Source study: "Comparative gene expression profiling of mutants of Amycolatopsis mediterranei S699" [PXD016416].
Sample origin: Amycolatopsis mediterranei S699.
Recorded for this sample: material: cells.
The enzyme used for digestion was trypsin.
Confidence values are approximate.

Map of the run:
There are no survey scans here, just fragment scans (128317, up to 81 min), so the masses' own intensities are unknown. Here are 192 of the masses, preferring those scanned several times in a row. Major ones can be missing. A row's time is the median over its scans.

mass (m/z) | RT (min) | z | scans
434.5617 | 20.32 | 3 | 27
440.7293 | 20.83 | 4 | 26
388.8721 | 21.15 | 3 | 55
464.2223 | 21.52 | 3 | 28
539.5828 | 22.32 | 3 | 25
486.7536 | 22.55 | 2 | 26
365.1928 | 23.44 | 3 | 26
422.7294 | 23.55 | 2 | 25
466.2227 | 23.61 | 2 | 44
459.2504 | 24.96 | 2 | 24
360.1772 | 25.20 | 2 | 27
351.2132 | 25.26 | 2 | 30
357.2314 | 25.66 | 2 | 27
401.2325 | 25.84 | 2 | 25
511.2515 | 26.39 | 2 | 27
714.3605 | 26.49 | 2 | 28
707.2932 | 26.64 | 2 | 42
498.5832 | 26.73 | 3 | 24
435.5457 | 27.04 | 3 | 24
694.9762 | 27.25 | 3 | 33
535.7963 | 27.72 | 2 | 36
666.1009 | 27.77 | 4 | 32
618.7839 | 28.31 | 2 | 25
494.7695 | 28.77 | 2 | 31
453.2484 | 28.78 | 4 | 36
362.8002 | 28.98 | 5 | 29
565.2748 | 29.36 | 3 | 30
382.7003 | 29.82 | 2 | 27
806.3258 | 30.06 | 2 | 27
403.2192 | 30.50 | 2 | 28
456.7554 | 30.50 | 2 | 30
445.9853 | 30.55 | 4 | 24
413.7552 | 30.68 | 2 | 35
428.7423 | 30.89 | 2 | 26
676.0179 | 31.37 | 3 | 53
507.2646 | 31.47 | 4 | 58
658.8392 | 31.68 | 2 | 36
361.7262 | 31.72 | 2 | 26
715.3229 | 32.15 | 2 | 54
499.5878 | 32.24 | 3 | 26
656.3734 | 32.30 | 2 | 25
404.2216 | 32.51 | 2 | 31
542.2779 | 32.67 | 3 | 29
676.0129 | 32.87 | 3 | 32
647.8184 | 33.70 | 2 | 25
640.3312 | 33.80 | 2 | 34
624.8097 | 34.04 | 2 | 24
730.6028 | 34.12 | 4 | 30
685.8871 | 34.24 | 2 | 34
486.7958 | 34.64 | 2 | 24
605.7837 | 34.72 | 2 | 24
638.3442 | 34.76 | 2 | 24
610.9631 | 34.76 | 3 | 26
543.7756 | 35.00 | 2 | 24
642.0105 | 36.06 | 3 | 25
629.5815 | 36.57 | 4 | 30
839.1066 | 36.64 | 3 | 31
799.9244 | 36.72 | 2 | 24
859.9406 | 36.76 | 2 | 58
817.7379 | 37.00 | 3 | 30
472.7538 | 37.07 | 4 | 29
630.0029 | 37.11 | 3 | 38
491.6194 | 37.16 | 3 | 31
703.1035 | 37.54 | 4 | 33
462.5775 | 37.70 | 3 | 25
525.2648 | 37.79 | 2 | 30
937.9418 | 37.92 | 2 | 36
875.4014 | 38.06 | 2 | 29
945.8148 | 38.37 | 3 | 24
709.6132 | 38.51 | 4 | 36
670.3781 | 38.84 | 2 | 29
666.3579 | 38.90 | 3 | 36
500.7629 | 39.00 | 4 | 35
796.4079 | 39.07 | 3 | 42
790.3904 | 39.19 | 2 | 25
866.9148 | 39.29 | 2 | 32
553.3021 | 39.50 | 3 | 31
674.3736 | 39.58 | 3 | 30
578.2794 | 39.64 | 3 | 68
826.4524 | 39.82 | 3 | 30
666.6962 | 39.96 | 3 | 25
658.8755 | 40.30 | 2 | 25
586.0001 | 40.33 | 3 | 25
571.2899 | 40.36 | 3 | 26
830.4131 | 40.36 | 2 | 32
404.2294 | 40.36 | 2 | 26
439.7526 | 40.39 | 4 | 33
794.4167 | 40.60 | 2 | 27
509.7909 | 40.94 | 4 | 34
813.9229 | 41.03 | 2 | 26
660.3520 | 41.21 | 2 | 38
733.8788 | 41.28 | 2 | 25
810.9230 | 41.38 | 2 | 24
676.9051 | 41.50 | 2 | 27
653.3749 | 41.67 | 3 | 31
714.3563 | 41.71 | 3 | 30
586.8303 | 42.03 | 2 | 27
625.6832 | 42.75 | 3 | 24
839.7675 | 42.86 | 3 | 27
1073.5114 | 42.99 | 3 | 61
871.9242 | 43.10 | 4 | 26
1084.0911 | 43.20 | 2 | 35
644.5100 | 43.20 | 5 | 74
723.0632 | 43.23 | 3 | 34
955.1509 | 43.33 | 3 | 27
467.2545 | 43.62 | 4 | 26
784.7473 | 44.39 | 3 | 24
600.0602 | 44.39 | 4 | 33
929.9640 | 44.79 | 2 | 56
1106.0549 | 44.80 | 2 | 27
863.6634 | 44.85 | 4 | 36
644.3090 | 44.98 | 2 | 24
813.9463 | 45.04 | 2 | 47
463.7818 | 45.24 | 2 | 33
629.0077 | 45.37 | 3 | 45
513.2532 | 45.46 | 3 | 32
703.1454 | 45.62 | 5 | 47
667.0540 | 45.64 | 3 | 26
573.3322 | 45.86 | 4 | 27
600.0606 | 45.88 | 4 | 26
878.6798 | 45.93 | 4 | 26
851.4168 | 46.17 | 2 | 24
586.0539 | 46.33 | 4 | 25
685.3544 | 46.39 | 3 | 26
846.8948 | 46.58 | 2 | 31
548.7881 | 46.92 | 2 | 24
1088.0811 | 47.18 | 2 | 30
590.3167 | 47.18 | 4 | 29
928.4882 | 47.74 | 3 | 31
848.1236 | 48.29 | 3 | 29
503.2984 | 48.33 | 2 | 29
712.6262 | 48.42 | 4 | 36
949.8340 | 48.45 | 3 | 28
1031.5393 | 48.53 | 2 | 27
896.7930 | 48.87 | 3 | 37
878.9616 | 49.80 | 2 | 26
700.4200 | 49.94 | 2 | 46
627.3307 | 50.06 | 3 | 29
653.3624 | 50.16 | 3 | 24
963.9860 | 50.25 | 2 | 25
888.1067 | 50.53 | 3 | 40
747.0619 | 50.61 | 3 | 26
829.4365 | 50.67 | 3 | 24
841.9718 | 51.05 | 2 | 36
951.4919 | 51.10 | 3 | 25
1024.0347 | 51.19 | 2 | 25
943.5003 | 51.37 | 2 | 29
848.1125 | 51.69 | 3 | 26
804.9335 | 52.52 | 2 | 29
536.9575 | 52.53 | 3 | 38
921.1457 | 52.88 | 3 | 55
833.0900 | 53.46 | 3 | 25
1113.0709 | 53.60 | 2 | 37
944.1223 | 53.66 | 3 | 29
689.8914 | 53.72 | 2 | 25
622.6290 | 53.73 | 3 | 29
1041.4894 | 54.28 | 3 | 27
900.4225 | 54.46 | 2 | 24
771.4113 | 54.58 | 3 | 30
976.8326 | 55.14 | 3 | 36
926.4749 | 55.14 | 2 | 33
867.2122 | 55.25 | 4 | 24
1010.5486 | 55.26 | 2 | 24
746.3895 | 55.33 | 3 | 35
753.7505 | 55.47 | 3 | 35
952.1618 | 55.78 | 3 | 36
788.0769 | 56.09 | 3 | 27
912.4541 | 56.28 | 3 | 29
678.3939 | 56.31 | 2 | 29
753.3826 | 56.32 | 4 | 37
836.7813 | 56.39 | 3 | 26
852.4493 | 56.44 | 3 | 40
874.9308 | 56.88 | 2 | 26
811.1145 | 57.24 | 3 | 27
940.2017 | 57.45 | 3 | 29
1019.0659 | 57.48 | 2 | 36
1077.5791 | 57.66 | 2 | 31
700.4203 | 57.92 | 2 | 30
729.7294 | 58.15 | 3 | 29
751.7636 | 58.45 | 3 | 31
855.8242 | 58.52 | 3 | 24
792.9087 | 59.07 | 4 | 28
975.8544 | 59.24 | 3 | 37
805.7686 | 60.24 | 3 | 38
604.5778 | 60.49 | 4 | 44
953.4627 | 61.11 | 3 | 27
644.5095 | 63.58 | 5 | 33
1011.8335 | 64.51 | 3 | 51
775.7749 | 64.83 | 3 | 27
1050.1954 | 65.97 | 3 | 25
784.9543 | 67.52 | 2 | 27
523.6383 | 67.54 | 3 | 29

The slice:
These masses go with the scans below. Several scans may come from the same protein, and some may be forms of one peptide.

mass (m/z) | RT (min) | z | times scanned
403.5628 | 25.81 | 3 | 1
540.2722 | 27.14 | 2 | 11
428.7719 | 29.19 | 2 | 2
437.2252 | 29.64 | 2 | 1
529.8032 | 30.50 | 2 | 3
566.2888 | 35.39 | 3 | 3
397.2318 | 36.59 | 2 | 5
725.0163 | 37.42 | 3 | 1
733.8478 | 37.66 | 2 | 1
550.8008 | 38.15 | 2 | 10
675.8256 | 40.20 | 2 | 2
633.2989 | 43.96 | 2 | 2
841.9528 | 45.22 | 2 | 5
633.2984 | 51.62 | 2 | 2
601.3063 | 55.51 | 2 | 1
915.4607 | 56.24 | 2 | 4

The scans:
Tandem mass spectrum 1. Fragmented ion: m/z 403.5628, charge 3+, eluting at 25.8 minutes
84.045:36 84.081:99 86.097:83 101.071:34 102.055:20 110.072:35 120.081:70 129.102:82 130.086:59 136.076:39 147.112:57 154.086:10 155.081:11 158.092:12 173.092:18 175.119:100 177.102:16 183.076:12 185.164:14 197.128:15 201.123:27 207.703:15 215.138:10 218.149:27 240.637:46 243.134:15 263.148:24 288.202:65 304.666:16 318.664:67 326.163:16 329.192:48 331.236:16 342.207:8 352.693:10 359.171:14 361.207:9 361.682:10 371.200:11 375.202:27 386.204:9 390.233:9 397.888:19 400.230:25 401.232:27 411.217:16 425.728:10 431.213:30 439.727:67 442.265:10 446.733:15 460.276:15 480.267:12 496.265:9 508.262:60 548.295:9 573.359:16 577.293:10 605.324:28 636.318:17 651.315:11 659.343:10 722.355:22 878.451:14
Best candidate: VRDHQLELAK
How sure: 99%
Assigned peaks:
147.112 → y1
218.149 → y2
331.236 → y3
460.276 → y4
573.359 → y5
371.200 → b3
508.262 → b4
636.318 → b5
318.664 → b5 2+
375.202 → b6 2+
878.451 → b7
439.727 → b7 2+
496.265 → b8 2+
129.102 → y1-H2O
130.086 → y1-NH3
201.123 → y2-NH3
442.265 → y4-H2O
342.207 → y6-H2O 2+
120.081 → b2-NH3 2+
177.102 → b3-H2O 2+
431.213 → b7-NH3 2+
480.267 → a4
397.888 → parent-NH3 3+
215.138 → internal LE-CO
243.134 → internal LE
84.045 → immonium E-H2O
84.081 → immonium K-NH3
86.097 → immonium L/I
101.071 → immonium Q
102.055 → immonium E
110.072 → immonium H

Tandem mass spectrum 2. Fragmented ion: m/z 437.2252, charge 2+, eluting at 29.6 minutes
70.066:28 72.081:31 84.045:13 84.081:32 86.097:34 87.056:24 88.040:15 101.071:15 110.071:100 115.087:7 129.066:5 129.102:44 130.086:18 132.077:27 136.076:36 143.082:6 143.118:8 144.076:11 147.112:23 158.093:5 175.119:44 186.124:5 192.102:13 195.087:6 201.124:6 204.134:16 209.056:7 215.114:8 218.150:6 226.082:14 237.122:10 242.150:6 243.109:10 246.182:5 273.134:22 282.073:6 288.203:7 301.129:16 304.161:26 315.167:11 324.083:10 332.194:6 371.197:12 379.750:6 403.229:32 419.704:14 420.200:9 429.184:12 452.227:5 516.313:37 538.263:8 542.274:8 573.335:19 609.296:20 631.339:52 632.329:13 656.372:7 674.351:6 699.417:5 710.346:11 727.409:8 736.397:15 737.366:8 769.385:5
Best candidate: NQDLVER
How sure: 99%
Assigned peaks:
175.119 → y1
304.161 → y2
403.229 → y3
516.313 → y4
631.339 → y5
243.109 → b2
158.093 → y1-NH3
371.197 → y6-H2O 2+
226.082 → b2-NH3
87.056 → a1
215.114 → a2
72.081 → immonium V
84.045 → immonium E-H2O
86.097 → immonium L/I
88.040 → immonium D
101.071 → immonium Q
Likely interfering peptide: HYGALQGK (2+, m/z 437.23): y1 147.112, y2 204.134, b2 301.129, y3 332.194, b4 429.184, b5 542.274, y6 573.335, y7 736.397

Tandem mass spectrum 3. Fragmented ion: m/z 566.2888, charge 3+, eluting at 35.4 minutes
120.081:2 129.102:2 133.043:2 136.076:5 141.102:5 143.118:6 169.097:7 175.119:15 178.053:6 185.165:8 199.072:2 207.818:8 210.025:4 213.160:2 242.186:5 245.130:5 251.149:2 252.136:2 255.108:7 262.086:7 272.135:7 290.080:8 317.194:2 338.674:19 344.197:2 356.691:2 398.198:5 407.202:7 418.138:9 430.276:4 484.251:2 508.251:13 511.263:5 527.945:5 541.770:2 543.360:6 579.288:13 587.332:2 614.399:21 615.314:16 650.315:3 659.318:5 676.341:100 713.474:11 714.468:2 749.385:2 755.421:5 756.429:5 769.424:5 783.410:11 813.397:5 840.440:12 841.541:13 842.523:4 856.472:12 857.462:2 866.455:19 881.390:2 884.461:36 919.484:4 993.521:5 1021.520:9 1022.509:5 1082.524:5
Best candidate: DRPFVPATHPAFGER
How sure: 99%
Assigned peaks:
175.119 → y1
508.251 → y4
579.288 → y5
676.341 → y6
338.674 → y6 2+
813.397 → y7
407.202 → y7 2+
1082.524 → y10
541.770 → y10 2+
527.945 → y14 3+
272.135 → b2
356.691 → b6 2+
783.410 → b7
884.461 → b8
1021.520 → b9
511.263 → b9 2+
659.318 → y6-NH3
398.198 → y7-H2O 2+
255.108 → b2-NH3
866.455 → b8-H2O
755.421 → a7
993.521 → a9
141.102 → internal PA-CO
169.097 → internal PA
245.130 → internal PF
344.197 → internal PFV
120.081 → immonium F

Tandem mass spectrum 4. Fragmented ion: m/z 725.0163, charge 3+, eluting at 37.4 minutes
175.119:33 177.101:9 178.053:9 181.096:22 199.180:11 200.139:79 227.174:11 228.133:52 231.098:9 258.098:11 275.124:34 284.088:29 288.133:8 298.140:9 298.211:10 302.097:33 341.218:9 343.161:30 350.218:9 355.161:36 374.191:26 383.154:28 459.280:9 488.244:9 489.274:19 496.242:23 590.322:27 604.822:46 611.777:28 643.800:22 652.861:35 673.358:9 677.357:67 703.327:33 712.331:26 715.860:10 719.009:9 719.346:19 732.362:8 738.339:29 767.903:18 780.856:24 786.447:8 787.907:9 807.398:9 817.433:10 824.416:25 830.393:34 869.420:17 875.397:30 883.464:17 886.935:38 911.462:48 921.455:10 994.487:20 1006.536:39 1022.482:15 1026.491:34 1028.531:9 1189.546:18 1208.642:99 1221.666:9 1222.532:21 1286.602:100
Best candidate: EGDVLVHHPYDSFSTSVQR
How sure: 99%
Assigned peaks:
175.119 → y1
489.274 → y4
590.322 → y5
677.357 → y6
824.416 → y7
911.462 → y8
1026.491 → y9
1189.546 → y10
1286.602 → y11
643.800 → y11 2+
712.331 → y12 2+
780.856 → y13 2+
830.393 → y14 2+
886.935 → y15 2+
1022.482 → y18 2+
302.097 → b3
807.398 → y7-NH3
703.327 → y12-H2O 2+
284.088 → b3-H2O
383.154 → b4-H2O
496.242 → b5-H2O
732.362 → b7-H2O
869.420 → b8-H2O
719.009 → parent-H2O 3+
719.346 → parent-NH3 3+
200.139 → internal VQ-CO
228.133 → internal VQ
275.124 → internal HH
350.218 → internal LVH
374.191 → internal VHH

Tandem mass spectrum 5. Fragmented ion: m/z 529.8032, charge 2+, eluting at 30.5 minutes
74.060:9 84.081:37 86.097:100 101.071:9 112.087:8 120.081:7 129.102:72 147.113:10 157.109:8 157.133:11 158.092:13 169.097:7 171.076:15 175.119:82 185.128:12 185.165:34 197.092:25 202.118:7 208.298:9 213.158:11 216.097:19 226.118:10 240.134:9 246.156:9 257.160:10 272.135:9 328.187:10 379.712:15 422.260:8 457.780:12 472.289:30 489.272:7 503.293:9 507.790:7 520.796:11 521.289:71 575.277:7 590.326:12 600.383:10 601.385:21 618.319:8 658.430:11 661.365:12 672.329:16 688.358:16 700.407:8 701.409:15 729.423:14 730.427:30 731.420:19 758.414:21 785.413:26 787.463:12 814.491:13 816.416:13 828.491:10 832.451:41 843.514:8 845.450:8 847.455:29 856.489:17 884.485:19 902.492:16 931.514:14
Best candidate: RDETGLLVR
How sure: 99%
Assigned peaks:
175.119 → y1
658.430 → y6
787.463 → y7
902.492 → y8
272.135 → b2
672.329 → b6
785.413 → b7
884.485 → b8
157.109 → y1-H2O
158.092 → y1-NH3
257.160 → y2-NH3
856.489 → a8
520.796 → parent-H2O 2+
521.289 → parent-NH3 2+
74.060 → immonium T
86.097 → immonium L/I
112.087 → immonium R-NH3
Likely interfering peptide: KVTLDINTR (2+, m/z 530.31): y4 503.293, y5 618.319, y7 832.451, y8 931.514

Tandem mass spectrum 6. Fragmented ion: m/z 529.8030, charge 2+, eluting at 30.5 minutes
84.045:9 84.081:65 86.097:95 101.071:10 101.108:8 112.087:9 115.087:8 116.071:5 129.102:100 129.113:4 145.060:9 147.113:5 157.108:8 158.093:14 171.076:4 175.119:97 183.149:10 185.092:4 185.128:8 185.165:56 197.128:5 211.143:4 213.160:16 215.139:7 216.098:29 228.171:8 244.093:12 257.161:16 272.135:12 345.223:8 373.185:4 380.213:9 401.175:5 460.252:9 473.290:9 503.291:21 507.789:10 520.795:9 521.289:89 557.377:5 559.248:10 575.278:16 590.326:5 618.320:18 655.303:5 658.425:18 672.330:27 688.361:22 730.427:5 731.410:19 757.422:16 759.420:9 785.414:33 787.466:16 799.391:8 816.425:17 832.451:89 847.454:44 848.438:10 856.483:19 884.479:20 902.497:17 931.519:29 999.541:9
The same precursor as scan 5 and at about the same time. Shared peaks include scan 5's b2, b6, b7, b8, y1, y6, y7 and y8.
Best candidate: RDETGLLVR
How sure: 99%
Assigned peaks:
175.119 → y1
557.377 → y5
658.425 → y6
787.466 → y7
902.497 → y8
272.135 → b2
401.175 → b3
559.248 → b5
672.330 → b6
785.414 → b7
884.479 → b8
157.108 → y1-H2O
158.093 → y1-NH3
257.161 → y2-NH3
655.303 → b6-NH3
129.113 → a1
373.185 → a3
757.422 → a7
856.483 → a8
520.795 → parent-H2O 2+
521.289 → parent-NH3 2+
84.045 → immonium E-H2O
86.097 → immonium L/I
112.087 → immonium R-NH3
Likely interfering peptide: KVTLDINTR (2+, m/z 530.31): b2 228.171, y4 503.291, y5 618.320, y7 832.451, y8 931.519

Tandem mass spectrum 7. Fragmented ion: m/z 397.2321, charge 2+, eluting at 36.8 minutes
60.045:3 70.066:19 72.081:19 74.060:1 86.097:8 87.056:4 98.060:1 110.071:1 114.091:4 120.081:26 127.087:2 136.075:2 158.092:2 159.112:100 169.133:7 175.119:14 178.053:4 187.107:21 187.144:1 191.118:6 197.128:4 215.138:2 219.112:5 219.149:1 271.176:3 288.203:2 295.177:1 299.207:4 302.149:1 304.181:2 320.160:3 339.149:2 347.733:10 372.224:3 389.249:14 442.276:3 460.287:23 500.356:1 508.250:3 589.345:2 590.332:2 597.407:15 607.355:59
Best candidate: SVFATLR
How sure: 99%
Assigned peaks:
175.119 → y1
288.203 → y2
389.249 → y3
460.287 → y4
607.355 → y5
304.181 → y5 2+
187.107 → b2
158.092 → y1-NH3
271.176 → y2-NH3
372.224 → y3-NH3
442.276 → y4-H2O
589.345 → y5-H2O
590.332 → y5-NH3
295.177 → y5-H2O 2+
60.045 → a1
159.112 → a2
187.144 → internal TL-CO
191.118 → internal FA-CO
197.128 → internal TL-H2O
215.138 → internal TL
219.112 → internal FA
302.149 → internal FAT-H2O
320.160 → internal FAT
72.081 → immonium V
74.060 → immonium T
86.097 → immonium L/I
120.081 → immonium F

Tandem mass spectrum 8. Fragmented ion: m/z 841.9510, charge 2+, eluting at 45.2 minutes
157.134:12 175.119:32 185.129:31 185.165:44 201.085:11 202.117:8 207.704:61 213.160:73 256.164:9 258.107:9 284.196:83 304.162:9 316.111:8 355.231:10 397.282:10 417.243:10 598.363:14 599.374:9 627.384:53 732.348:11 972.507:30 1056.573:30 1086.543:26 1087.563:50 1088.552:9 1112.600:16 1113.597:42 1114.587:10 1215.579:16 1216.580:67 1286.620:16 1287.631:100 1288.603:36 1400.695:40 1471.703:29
Best candidate: VLALAEDESQPLLER
How sure: 99%
Assigned peaks:
175.119 → y1
304.162 → y2
417.243 → y3
627.384 → y5
1086.543 → y9
1215.579 → y10
1286.620 → y11
213.160 → b2
284.196 → b3
397.282 → b4
185.165 → a2
256.164 → internal ALA

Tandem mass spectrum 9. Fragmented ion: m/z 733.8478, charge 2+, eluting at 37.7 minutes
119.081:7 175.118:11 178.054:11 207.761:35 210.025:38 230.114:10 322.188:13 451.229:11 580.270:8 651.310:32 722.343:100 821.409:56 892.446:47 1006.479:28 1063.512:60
Best candidate: SSTQGNAVAAEEFR
How sure: 99%
Assigned peaks:
175.118 → y1
322.188 → y2
451.229 → y3
580.270 → y4
651.310 → y5
722.343 → y6
821.409 → y7
892.446 → y8
1006.479 → y9
1063.512 → y10
230.114 → internal TQ

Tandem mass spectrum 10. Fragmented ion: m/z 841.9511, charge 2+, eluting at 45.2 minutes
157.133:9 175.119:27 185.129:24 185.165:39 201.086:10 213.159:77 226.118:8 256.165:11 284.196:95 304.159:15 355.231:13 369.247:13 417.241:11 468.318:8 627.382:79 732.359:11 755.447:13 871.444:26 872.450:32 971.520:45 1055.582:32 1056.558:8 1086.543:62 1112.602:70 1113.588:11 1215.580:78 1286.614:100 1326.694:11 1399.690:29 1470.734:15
The same precursor as scan 8 and at about the same time. Shared peaks include scan 8's b3, y1, y2, y3, y5, y9, y10 and y11.
Best candidate: VLALAEDESQPLLER
How sure: 99%
Assigned peaks:
175.119 → y1
304.159 → y2
417.241 → y3
627.382 → y5
755.447 → y6
971.520 → y8
1086.543 → y9
1215.580 → y10
1286.614 → y11
1399.690 → y12
1470.734 → y13
213.159 → b2
284.196 → b3
468.318 → b5
185.165 → a2
157.133 → internal LA-CO
185.129 → internal LA
201.086 → internal AE
226.118 → internal QP
256.165 → internal ALA
369.247 → internal LALA

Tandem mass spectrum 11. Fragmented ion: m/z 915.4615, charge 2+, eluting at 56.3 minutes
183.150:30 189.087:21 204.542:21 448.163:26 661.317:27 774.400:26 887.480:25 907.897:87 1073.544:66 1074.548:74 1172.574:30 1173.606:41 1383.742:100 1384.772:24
Best candidate: TSGDSPIVDALIDAAEAGK
How sure: 90%
Assigned peaks:
661.317 → y7
774.400 → y8
887.480 → y9
1073.544 → y11
189.087 → b2
448.163 → b5
1074.548 → y11 13C

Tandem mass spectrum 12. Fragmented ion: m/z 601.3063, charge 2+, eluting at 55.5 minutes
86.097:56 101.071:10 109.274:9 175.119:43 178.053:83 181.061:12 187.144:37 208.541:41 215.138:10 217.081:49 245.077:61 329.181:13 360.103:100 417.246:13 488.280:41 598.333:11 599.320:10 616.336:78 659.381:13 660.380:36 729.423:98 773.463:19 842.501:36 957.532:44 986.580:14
Best candidate: DEDLLQALER
How sure: 99%
Assigned peaks:
175.119 → y1
417.246 → y3
488.280 → y4
616.336 → y5
729.423 → y6
842.501 → y7
957.532 → y8
245.077 → b2
360.103 → b3
598.333 → y5-H2O
217.081 → a2
86.097 → immonium L/I
101.071 → immonium Q

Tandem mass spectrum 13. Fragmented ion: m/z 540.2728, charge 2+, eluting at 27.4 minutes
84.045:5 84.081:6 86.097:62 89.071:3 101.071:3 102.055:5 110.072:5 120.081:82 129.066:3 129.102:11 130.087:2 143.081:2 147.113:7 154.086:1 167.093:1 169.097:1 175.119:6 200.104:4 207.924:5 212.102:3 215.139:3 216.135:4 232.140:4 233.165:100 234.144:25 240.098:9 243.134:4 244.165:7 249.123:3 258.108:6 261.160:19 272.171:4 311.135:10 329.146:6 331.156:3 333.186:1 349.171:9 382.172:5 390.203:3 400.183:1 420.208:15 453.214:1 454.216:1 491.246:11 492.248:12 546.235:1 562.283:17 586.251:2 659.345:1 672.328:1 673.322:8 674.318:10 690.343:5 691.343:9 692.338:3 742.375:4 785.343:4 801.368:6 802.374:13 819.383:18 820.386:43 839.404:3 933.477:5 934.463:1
Best candidate: FIEQAAADSK
How sure: 99%
Assigned peaks:
147.113 → y1
234.144 → y2
349.171 → y3
420.208 → y4
491.246 → y5
562.283 → y6
690.343 → y7
819.383 → y8
261.160 → b2
390.203 → b3
129.102 → y1-H2O
130.087 → y1-NH3
216.135 → y2-H2O
672.328 → y7-H2O
801.368 → y8-H2O
233.165 → a2
143.081 → internal AA
200.104 → internal QA
215.139 → internal IE-CO
240.098 → internal EQ-H2O
243.134 → internal IE
258.108 → internal EQ
311.135 → internal EQA-H2O
329.146 → internal EQA
400.183 → internal EQAA
84.045 → immonium E-H2O
84.081 → immonium K-NH3
86.097 → immonium L/I
101.071 → immonium Q
102.055 → immonium E
120.081 → immonium F

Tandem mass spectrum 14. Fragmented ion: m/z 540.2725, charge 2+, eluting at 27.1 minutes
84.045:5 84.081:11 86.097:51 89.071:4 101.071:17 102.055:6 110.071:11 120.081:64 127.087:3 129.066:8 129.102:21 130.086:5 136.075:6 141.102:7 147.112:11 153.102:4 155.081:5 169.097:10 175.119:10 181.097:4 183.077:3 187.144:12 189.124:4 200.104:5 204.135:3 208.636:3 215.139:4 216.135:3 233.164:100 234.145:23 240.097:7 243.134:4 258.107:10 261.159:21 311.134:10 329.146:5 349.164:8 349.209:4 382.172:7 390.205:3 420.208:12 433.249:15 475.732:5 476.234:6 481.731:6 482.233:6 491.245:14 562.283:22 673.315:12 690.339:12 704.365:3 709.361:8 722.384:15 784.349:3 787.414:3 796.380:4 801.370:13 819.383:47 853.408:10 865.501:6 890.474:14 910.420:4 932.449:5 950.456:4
The same precursor as scan 13 and at about the same time. Recurring here: scan 13's b3, y1, y2, y4, y5, y6, y7 and y8.
Best candidate: FIEQAAADSK
How sure: 99%
Assigned peaks:
147.112 → y1
234.145 → y2
420.208 → y4
491.245 → y5
562.283 → y6
690.339 → y7
819.383 → y8
261.159 → b2
390.205 → b3
129.102 → y1-H2O
130.086 → y1-NH3
216.135 → y2-H2O
673.315 → y7-NH3
801.370 → y8-H2O
233.164 → a2
200.104 → internal QA
215.139 → internal IE-CO
240.097 → internal EQ-H2O
243.134 → internal IE
258.107 → internal EQ
311.134 → internal EQA-H2O
329.146 → internal EQA
84.045 → immonium E-H2O
84.081 → immonium K-NH3
86.097 → immonium L/I
101.071 → immonium Q
102.055 → immonium E
120.081 → immonium F

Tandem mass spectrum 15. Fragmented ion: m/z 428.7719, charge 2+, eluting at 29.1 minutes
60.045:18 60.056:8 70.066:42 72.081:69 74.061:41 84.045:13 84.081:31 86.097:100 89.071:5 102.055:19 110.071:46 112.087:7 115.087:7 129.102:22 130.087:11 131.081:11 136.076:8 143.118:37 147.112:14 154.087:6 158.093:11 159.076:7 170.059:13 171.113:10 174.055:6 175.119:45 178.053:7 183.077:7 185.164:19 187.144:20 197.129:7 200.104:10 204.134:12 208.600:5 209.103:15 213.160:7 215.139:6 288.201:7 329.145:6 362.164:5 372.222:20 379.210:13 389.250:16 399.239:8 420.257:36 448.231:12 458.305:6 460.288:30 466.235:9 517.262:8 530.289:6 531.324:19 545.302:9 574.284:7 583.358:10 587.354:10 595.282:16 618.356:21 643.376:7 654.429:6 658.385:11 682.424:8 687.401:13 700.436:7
Best candidate: RIEALVR
How sure: 95%
Assigned peaks:
175.119 → y1
458.305 → y4
587.354 → y5
700.436 → y6
399.239 → b3
583.358 → b5
682.424 → b6
158.093 → y1-NH3
654.429 → a6
420.257 → parent-NH3 2+
72.081 → immonium V
84.045 → immonium E-H2O
86.097 → immonium L/I
102.055 → immonium E
112.087 → immonium R-NH3
Likely interfering peptide: HAGISEASAATIR (3+, m/z 428.56): b2 209.103, y2 288.201, b4 379.210, y3 389.250, y4 460.288, y5 531.324, b6 595.282, y6 618.356

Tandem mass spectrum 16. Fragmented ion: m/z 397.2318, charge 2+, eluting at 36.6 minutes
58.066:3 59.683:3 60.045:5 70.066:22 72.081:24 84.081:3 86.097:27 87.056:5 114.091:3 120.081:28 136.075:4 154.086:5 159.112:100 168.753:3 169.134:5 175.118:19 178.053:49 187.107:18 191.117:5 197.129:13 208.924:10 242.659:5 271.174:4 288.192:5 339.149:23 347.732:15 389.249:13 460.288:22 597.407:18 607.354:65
The same precursor as scan 7 and at about the same time. The peaks in common include scan 7's b2, y1, y3, y4 and y5.
Best candidate: SVFATLR
How sure: 98%
Assigned peaks:
175.118 → y1
389.249 → y3
460.288 → y4
607.354 → y5
187.107 → b2
271.174 → y2-NH3
60.045 → a1
159.112 → a2
72.081 → immonium V
86.097 → immonium L/I
120.081 → immonium F

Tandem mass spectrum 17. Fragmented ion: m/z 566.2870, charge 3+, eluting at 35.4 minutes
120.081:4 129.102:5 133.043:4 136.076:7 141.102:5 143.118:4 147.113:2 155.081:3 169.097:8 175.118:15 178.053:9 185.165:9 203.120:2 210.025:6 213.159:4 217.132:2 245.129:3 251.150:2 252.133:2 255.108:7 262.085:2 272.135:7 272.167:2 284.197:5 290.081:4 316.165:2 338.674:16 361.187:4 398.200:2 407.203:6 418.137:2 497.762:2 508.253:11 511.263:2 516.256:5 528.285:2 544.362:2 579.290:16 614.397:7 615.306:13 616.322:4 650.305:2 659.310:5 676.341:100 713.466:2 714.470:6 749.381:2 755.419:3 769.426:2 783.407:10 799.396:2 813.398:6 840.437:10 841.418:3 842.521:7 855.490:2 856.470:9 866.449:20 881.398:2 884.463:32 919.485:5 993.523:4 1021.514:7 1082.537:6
The same precursor as scan 3 and at about the same time. The peaks in common include that scan's y1, y4, y5, y6, y6 2+, y7, y7 2+ and y10.
Best candidate: DRPFVPATHPAFGER
How sure: 90%
Assigned peaks:
175.118 → y1
361.187 → y3
508.253 → y4
579.290 → y5
676.341 → y6
338.674 → y6 2+
813.398 → y7
407.203 → y7 2+
1082.537 → y10
272.135 → b2
516.256 → b4
783.407 → b7
884.463 → b8
1021.514 → b9
511.263 → b9 2+
659.310 → y6-NH3
398.200 → y7-H2O 2+
255.108 → b2-NH3
866.449 → b8-H2O
755.419 → a7
856.470 → a8
993.523 → a9
141.102 → internal PA-CO
169.097 → internal PA
217.132 → internal PF-CO
245.129 → internal PF
316.165 → internal PAF
120.081 → immonium F

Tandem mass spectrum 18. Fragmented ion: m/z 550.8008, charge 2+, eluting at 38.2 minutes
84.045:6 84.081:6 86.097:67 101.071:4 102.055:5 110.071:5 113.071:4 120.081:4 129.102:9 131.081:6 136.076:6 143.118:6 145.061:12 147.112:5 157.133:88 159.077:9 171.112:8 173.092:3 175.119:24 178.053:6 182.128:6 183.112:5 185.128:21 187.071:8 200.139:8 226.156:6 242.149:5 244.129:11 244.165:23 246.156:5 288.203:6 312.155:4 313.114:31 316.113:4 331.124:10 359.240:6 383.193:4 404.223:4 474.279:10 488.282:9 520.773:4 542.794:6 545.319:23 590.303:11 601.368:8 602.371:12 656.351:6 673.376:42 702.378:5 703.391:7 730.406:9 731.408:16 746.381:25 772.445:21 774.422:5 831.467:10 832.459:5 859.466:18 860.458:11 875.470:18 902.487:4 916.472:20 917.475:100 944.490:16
Best candidate: AIGEEIELAR
How sure: 99%
Assigned peaks:
175.119 → y1
246.156 → y2
359.240 → y3
488.282 → y4
601.368 → y5
730.406 → y6
916.472 → y8
185.128 → b2
242.149 → b3
157.133 → a2
316.113 → internal GEE
84.045 → immonium E-H2O
86.097 → immonium L/I
102.055 → immonium E

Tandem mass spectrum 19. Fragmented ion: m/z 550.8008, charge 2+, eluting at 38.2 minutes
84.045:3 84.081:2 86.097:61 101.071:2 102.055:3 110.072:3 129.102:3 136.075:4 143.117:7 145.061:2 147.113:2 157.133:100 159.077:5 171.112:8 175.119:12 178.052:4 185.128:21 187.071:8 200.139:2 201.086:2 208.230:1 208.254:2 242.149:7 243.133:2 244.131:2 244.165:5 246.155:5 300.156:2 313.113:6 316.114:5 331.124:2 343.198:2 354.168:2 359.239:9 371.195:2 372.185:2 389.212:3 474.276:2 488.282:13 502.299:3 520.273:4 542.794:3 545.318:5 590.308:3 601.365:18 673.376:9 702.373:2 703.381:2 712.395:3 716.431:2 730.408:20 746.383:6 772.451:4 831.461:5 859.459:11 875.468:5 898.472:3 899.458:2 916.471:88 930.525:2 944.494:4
Same precursor as scan 18 and at about the same time. Recurring here: that scan's b3, y1, y2, y3, y4, y5, y6 and y8.
Best candidate: AIGEEIELAR
How sure: 99%
Assigned peaks:
175.119 → y1
246.155 → y2
359.239 → y3
488.282 → y4
601.365 → y5
730.408 → y6
916.471 → y8
185.128 → b2
242.149 → b3
371.195 → b4
712.395 → y6-H2O
157.133 → a2
343.198 → a4
143.117 → internal IG-CO
159.077 → internal GE-CO
171.112 → internal IG
187.071 → internal GE
243.133 → internal EI
300.156 → internal IGE
316.114 → internal GEE
84.045 → immonium E-H2O
86.097 → immonium L/I
102.055 → immonium E

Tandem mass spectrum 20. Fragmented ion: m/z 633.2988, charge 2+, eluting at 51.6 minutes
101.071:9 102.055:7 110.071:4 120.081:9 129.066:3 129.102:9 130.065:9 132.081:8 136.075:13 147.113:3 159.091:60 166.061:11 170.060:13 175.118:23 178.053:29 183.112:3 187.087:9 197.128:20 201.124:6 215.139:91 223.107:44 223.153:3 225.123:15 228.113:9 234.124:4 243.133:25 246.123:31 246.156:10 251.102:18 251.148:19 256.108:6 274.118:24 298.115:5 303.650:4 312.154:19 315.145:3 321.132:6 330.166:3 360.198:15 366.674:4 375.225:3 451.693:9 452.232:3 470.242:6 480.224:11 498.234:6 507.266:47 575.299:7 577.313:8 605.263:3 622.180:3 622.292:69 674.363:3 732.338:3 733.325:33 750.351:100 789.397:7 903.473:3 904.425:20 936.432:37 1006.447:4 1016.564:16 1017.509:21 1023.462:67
Best candidate: ELSWQDFNAR
How sure: 99%
Assigned peaks:
175.118 → y1
246.156 → y2
360.198 → y3
507.266 → y4
622.292 → y5
750.351 → y6
936.432 → y7
1023.462 → y8
243.133 → b2
330.166 → b3
605.263 → y5-NH3
732.338 → y6-H2O
733.325 → y6-NH3
366.674 → y6-H2O 2+
225.123 → b2-H2O
312.154 → b3-H2O
498.234 → b4-H2O
102.055 → a1
215.139 → a2
183.112 → internal LS-H2O
201.124 → internal LS
246.123 → internal SW-CO
256.108 → internal SW-H2O
274.118 → internal SW
315.145 → internal WQ
101.071 → immonium Q
120.081 → immonium F
159.091 → immonium W

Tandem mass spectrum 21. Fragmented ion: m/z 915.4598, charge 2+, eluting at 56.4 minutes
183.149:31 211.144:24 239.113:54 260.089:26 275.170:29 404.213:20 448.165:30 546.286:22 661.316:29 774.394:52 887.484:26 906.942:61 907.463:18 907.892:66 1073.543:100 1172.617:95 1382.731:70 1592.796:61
Same precursor as scan 11 and at about the same time. Shared peaks include that scan's b5, y7, y8, y9 and y11.
Best candidate: TSGDSPIVDALIDAAEAGK
How sure: 99%
Assigned peaks:
275.170 → y3
404.213 → y4
546.286 → y6
661.316 → y7
774.394 → y8
887.484 → y9
1073.543 → y11
1172.617 → y12
1382.731 → y14
448.165 → b5
906.942 → parent-NH3 2+
183.149 → internal PI-CO
211.144 → internal PI
260.089 → internal SGD

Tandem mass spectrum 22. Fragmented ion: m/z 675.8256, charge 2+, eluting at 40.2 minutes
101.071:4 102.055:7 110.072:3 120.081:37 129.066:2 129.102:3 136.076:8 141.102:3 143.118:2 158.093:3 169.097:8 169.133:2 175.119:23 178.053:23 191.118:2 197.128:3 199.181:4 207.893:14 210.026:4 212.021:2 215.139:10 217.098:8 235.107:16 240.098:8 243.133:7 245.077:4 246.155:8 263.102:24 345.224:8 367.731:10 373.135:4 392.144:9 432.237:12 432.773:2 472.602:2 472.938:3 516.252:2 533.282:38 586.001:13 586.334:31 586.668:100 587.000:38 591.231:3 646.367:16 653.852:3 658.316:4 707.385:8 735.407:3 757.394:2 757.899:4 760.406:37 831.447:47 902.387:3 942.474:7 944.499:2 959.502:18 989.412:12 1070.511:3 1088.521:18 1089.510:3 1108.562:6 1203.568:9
Best candidate: FDEQANITWAR
How sure: 99%
Assigned peaks:
175.119 → y1
246.155 → y2
432.237 → y3
533.282 → y4
646.367 → y5
760.406 → y6
831.447 → y7
959.502 → y8
1203.568 → y10
263.102 → b2
392.144 → b3
591.231 → b5
158.093 → y1-NH3
516.252 → y4-NH3
942.474 → y8-NH3
902.387 → b8-NH3
235.107 → a2
197.128 → internal IT-H2O
215.139 → internal IT
245.077 → internal DE
373.135 → internal DEQ
101.071 → immonium Q
102.055 → immonium E
120.081 → immonium F

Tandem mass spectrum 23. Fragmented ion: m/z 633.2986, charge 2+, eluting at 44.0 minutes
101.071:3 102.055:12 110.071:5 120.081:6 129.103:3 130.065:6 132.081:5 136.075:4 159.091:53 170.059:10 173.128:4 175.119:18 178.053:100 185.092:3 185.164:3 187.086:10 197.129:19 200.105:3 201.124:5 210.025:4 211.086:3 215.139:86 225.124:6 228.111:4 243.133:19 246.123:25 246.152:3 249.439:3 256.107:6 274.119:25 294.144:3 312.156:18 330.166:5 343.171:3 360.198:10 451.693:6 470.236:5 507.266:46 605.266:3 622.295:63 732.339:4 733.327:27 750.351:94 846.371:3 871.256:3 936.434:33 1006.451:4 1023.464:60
Same precursor as scan 20, but 8 min earlier. Shared peaks include scan 20's y1, y2, y3, y4, y5, y6, y7 and y8.
Best candidate: ELSWQDFNAR
How sure: 99%
Assigned peaks:
175.119 → y1
246.152 → y2
360.198 → y3
507.266 → y4
622.295 → y5
750.351 → y6
936.434 → y7
1023.464 → y8
243.133 → b2
330.166 → b3
343.171 → y3-NH3
605.266 → y5-NH3
732.339 → y6-H2O
733.327 → y6-NH3
225.124 → b2-H2O
312.156 → b3-H2O
102.055 → a1
215.139 → a2
173.128 → internal LS-CO
201.124 → internal LS
246.123 → internal SW-CO
256.107 → internal SW-H2O
274.119 → internal SW
101.071 → immonium Q
120.081 → immonium F
159.091 → immonium W

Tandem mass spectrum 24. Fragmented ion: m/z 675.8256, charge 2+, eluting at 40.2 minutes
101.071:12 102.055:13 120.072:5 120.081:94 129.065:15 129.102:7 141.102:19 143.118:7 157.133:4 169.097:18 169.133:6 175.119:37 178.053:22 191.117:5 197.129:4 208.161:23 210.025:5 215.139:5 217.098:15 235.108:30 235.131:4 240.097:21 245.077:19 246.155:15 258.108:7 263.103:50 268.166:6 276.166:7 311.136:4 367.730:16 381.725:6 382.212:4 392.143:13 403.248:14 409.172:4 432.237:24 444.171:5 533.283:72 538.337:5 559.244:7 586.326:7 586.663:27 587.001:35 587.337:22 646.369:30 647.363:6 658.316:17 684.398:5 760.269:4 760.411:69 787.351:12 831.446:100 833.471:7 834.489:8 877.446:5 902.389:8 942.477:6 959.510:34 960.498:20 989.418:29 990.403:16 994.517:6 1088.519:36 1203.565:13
Same precursor as scan 22 and at about the same time. The peaks in common include that scan's y2, y3, y4, y5, y6, y7, y8 and y10.
Best candidate: FDEQANITWAR
How sure: 99%
Assigned peaks:
175.119 → y1
246.155 → y2
432.237 → y3
533.283 → y4
646.369 → y5
760.411 → y6
831.446 → y7
959.510 → y8
1203.565 → y10
263.103 → b2
392.143 → b3
942.477 → y8-NH3
902.389 → b8-NH3
235.108 → a2
197.129 → internal IT-H2O
215.139 → internal IT
240.097 → internal EQ-H2O
245.077 → internal DE
258.108 → internal EQ
444.171 → internal DEQA
101.071 → immonium Q
102.055 → immonium E
120.081 → immonium F

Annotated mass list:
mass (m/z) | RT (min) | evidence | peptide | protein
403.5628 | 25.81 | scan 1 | VRDHQLELAK | ppk
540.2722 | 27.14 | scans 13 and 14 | FIEQAAADSK | ppk
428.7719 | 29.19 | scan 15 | RIEALVR | ppk
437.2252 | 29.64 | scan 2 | NQDLVER | ppk
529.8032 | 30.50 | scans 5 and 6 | RDETGLLVR | ppk
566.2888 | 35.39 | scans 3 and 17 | DRPFVPATHPAFGER | ppk
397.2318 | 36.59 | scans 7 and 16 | SVFATLR | ppk
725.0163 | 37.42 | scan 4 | EGDVLVHHPYDSFSTSVQR | ppk
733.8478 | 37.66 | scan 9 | SSTQGNAVAAEEFR | ppk
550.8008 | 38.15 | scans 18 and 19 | AIGEEIELAR | ppk
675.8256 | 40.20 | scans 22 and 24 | FDEQANITWAR | ppk
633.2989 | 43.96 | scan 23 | ELSWQDFNAR | ppk
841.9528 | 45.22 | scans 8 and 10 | VLALAEDESQPLLER | ppk
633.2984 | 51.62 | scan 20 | ELSWQDFNAR | ppk
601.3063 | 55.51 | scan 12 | DEDLLQALER | ppk
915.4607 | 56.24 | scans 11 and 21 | TSGDSPIVDALIDAAEAGK | ppk

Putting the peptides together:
- Scans 1, 2, 3, 4, 5, 6, 7, 8, 9, 10, 11, 12, 13, 14, 15, 16, 17, 18, 19, 20, 21, 22, 23 and 24: 15 peptides of Polyphosphate kinase (ppk, A0A9R0U781). These scans cover residues 79-92, 120-144, 169-177, 195-201, 349-358, 421-435, 440-475, 486-504, 516-526, 627-636, 729-735 and 778-787 of its 793 residues.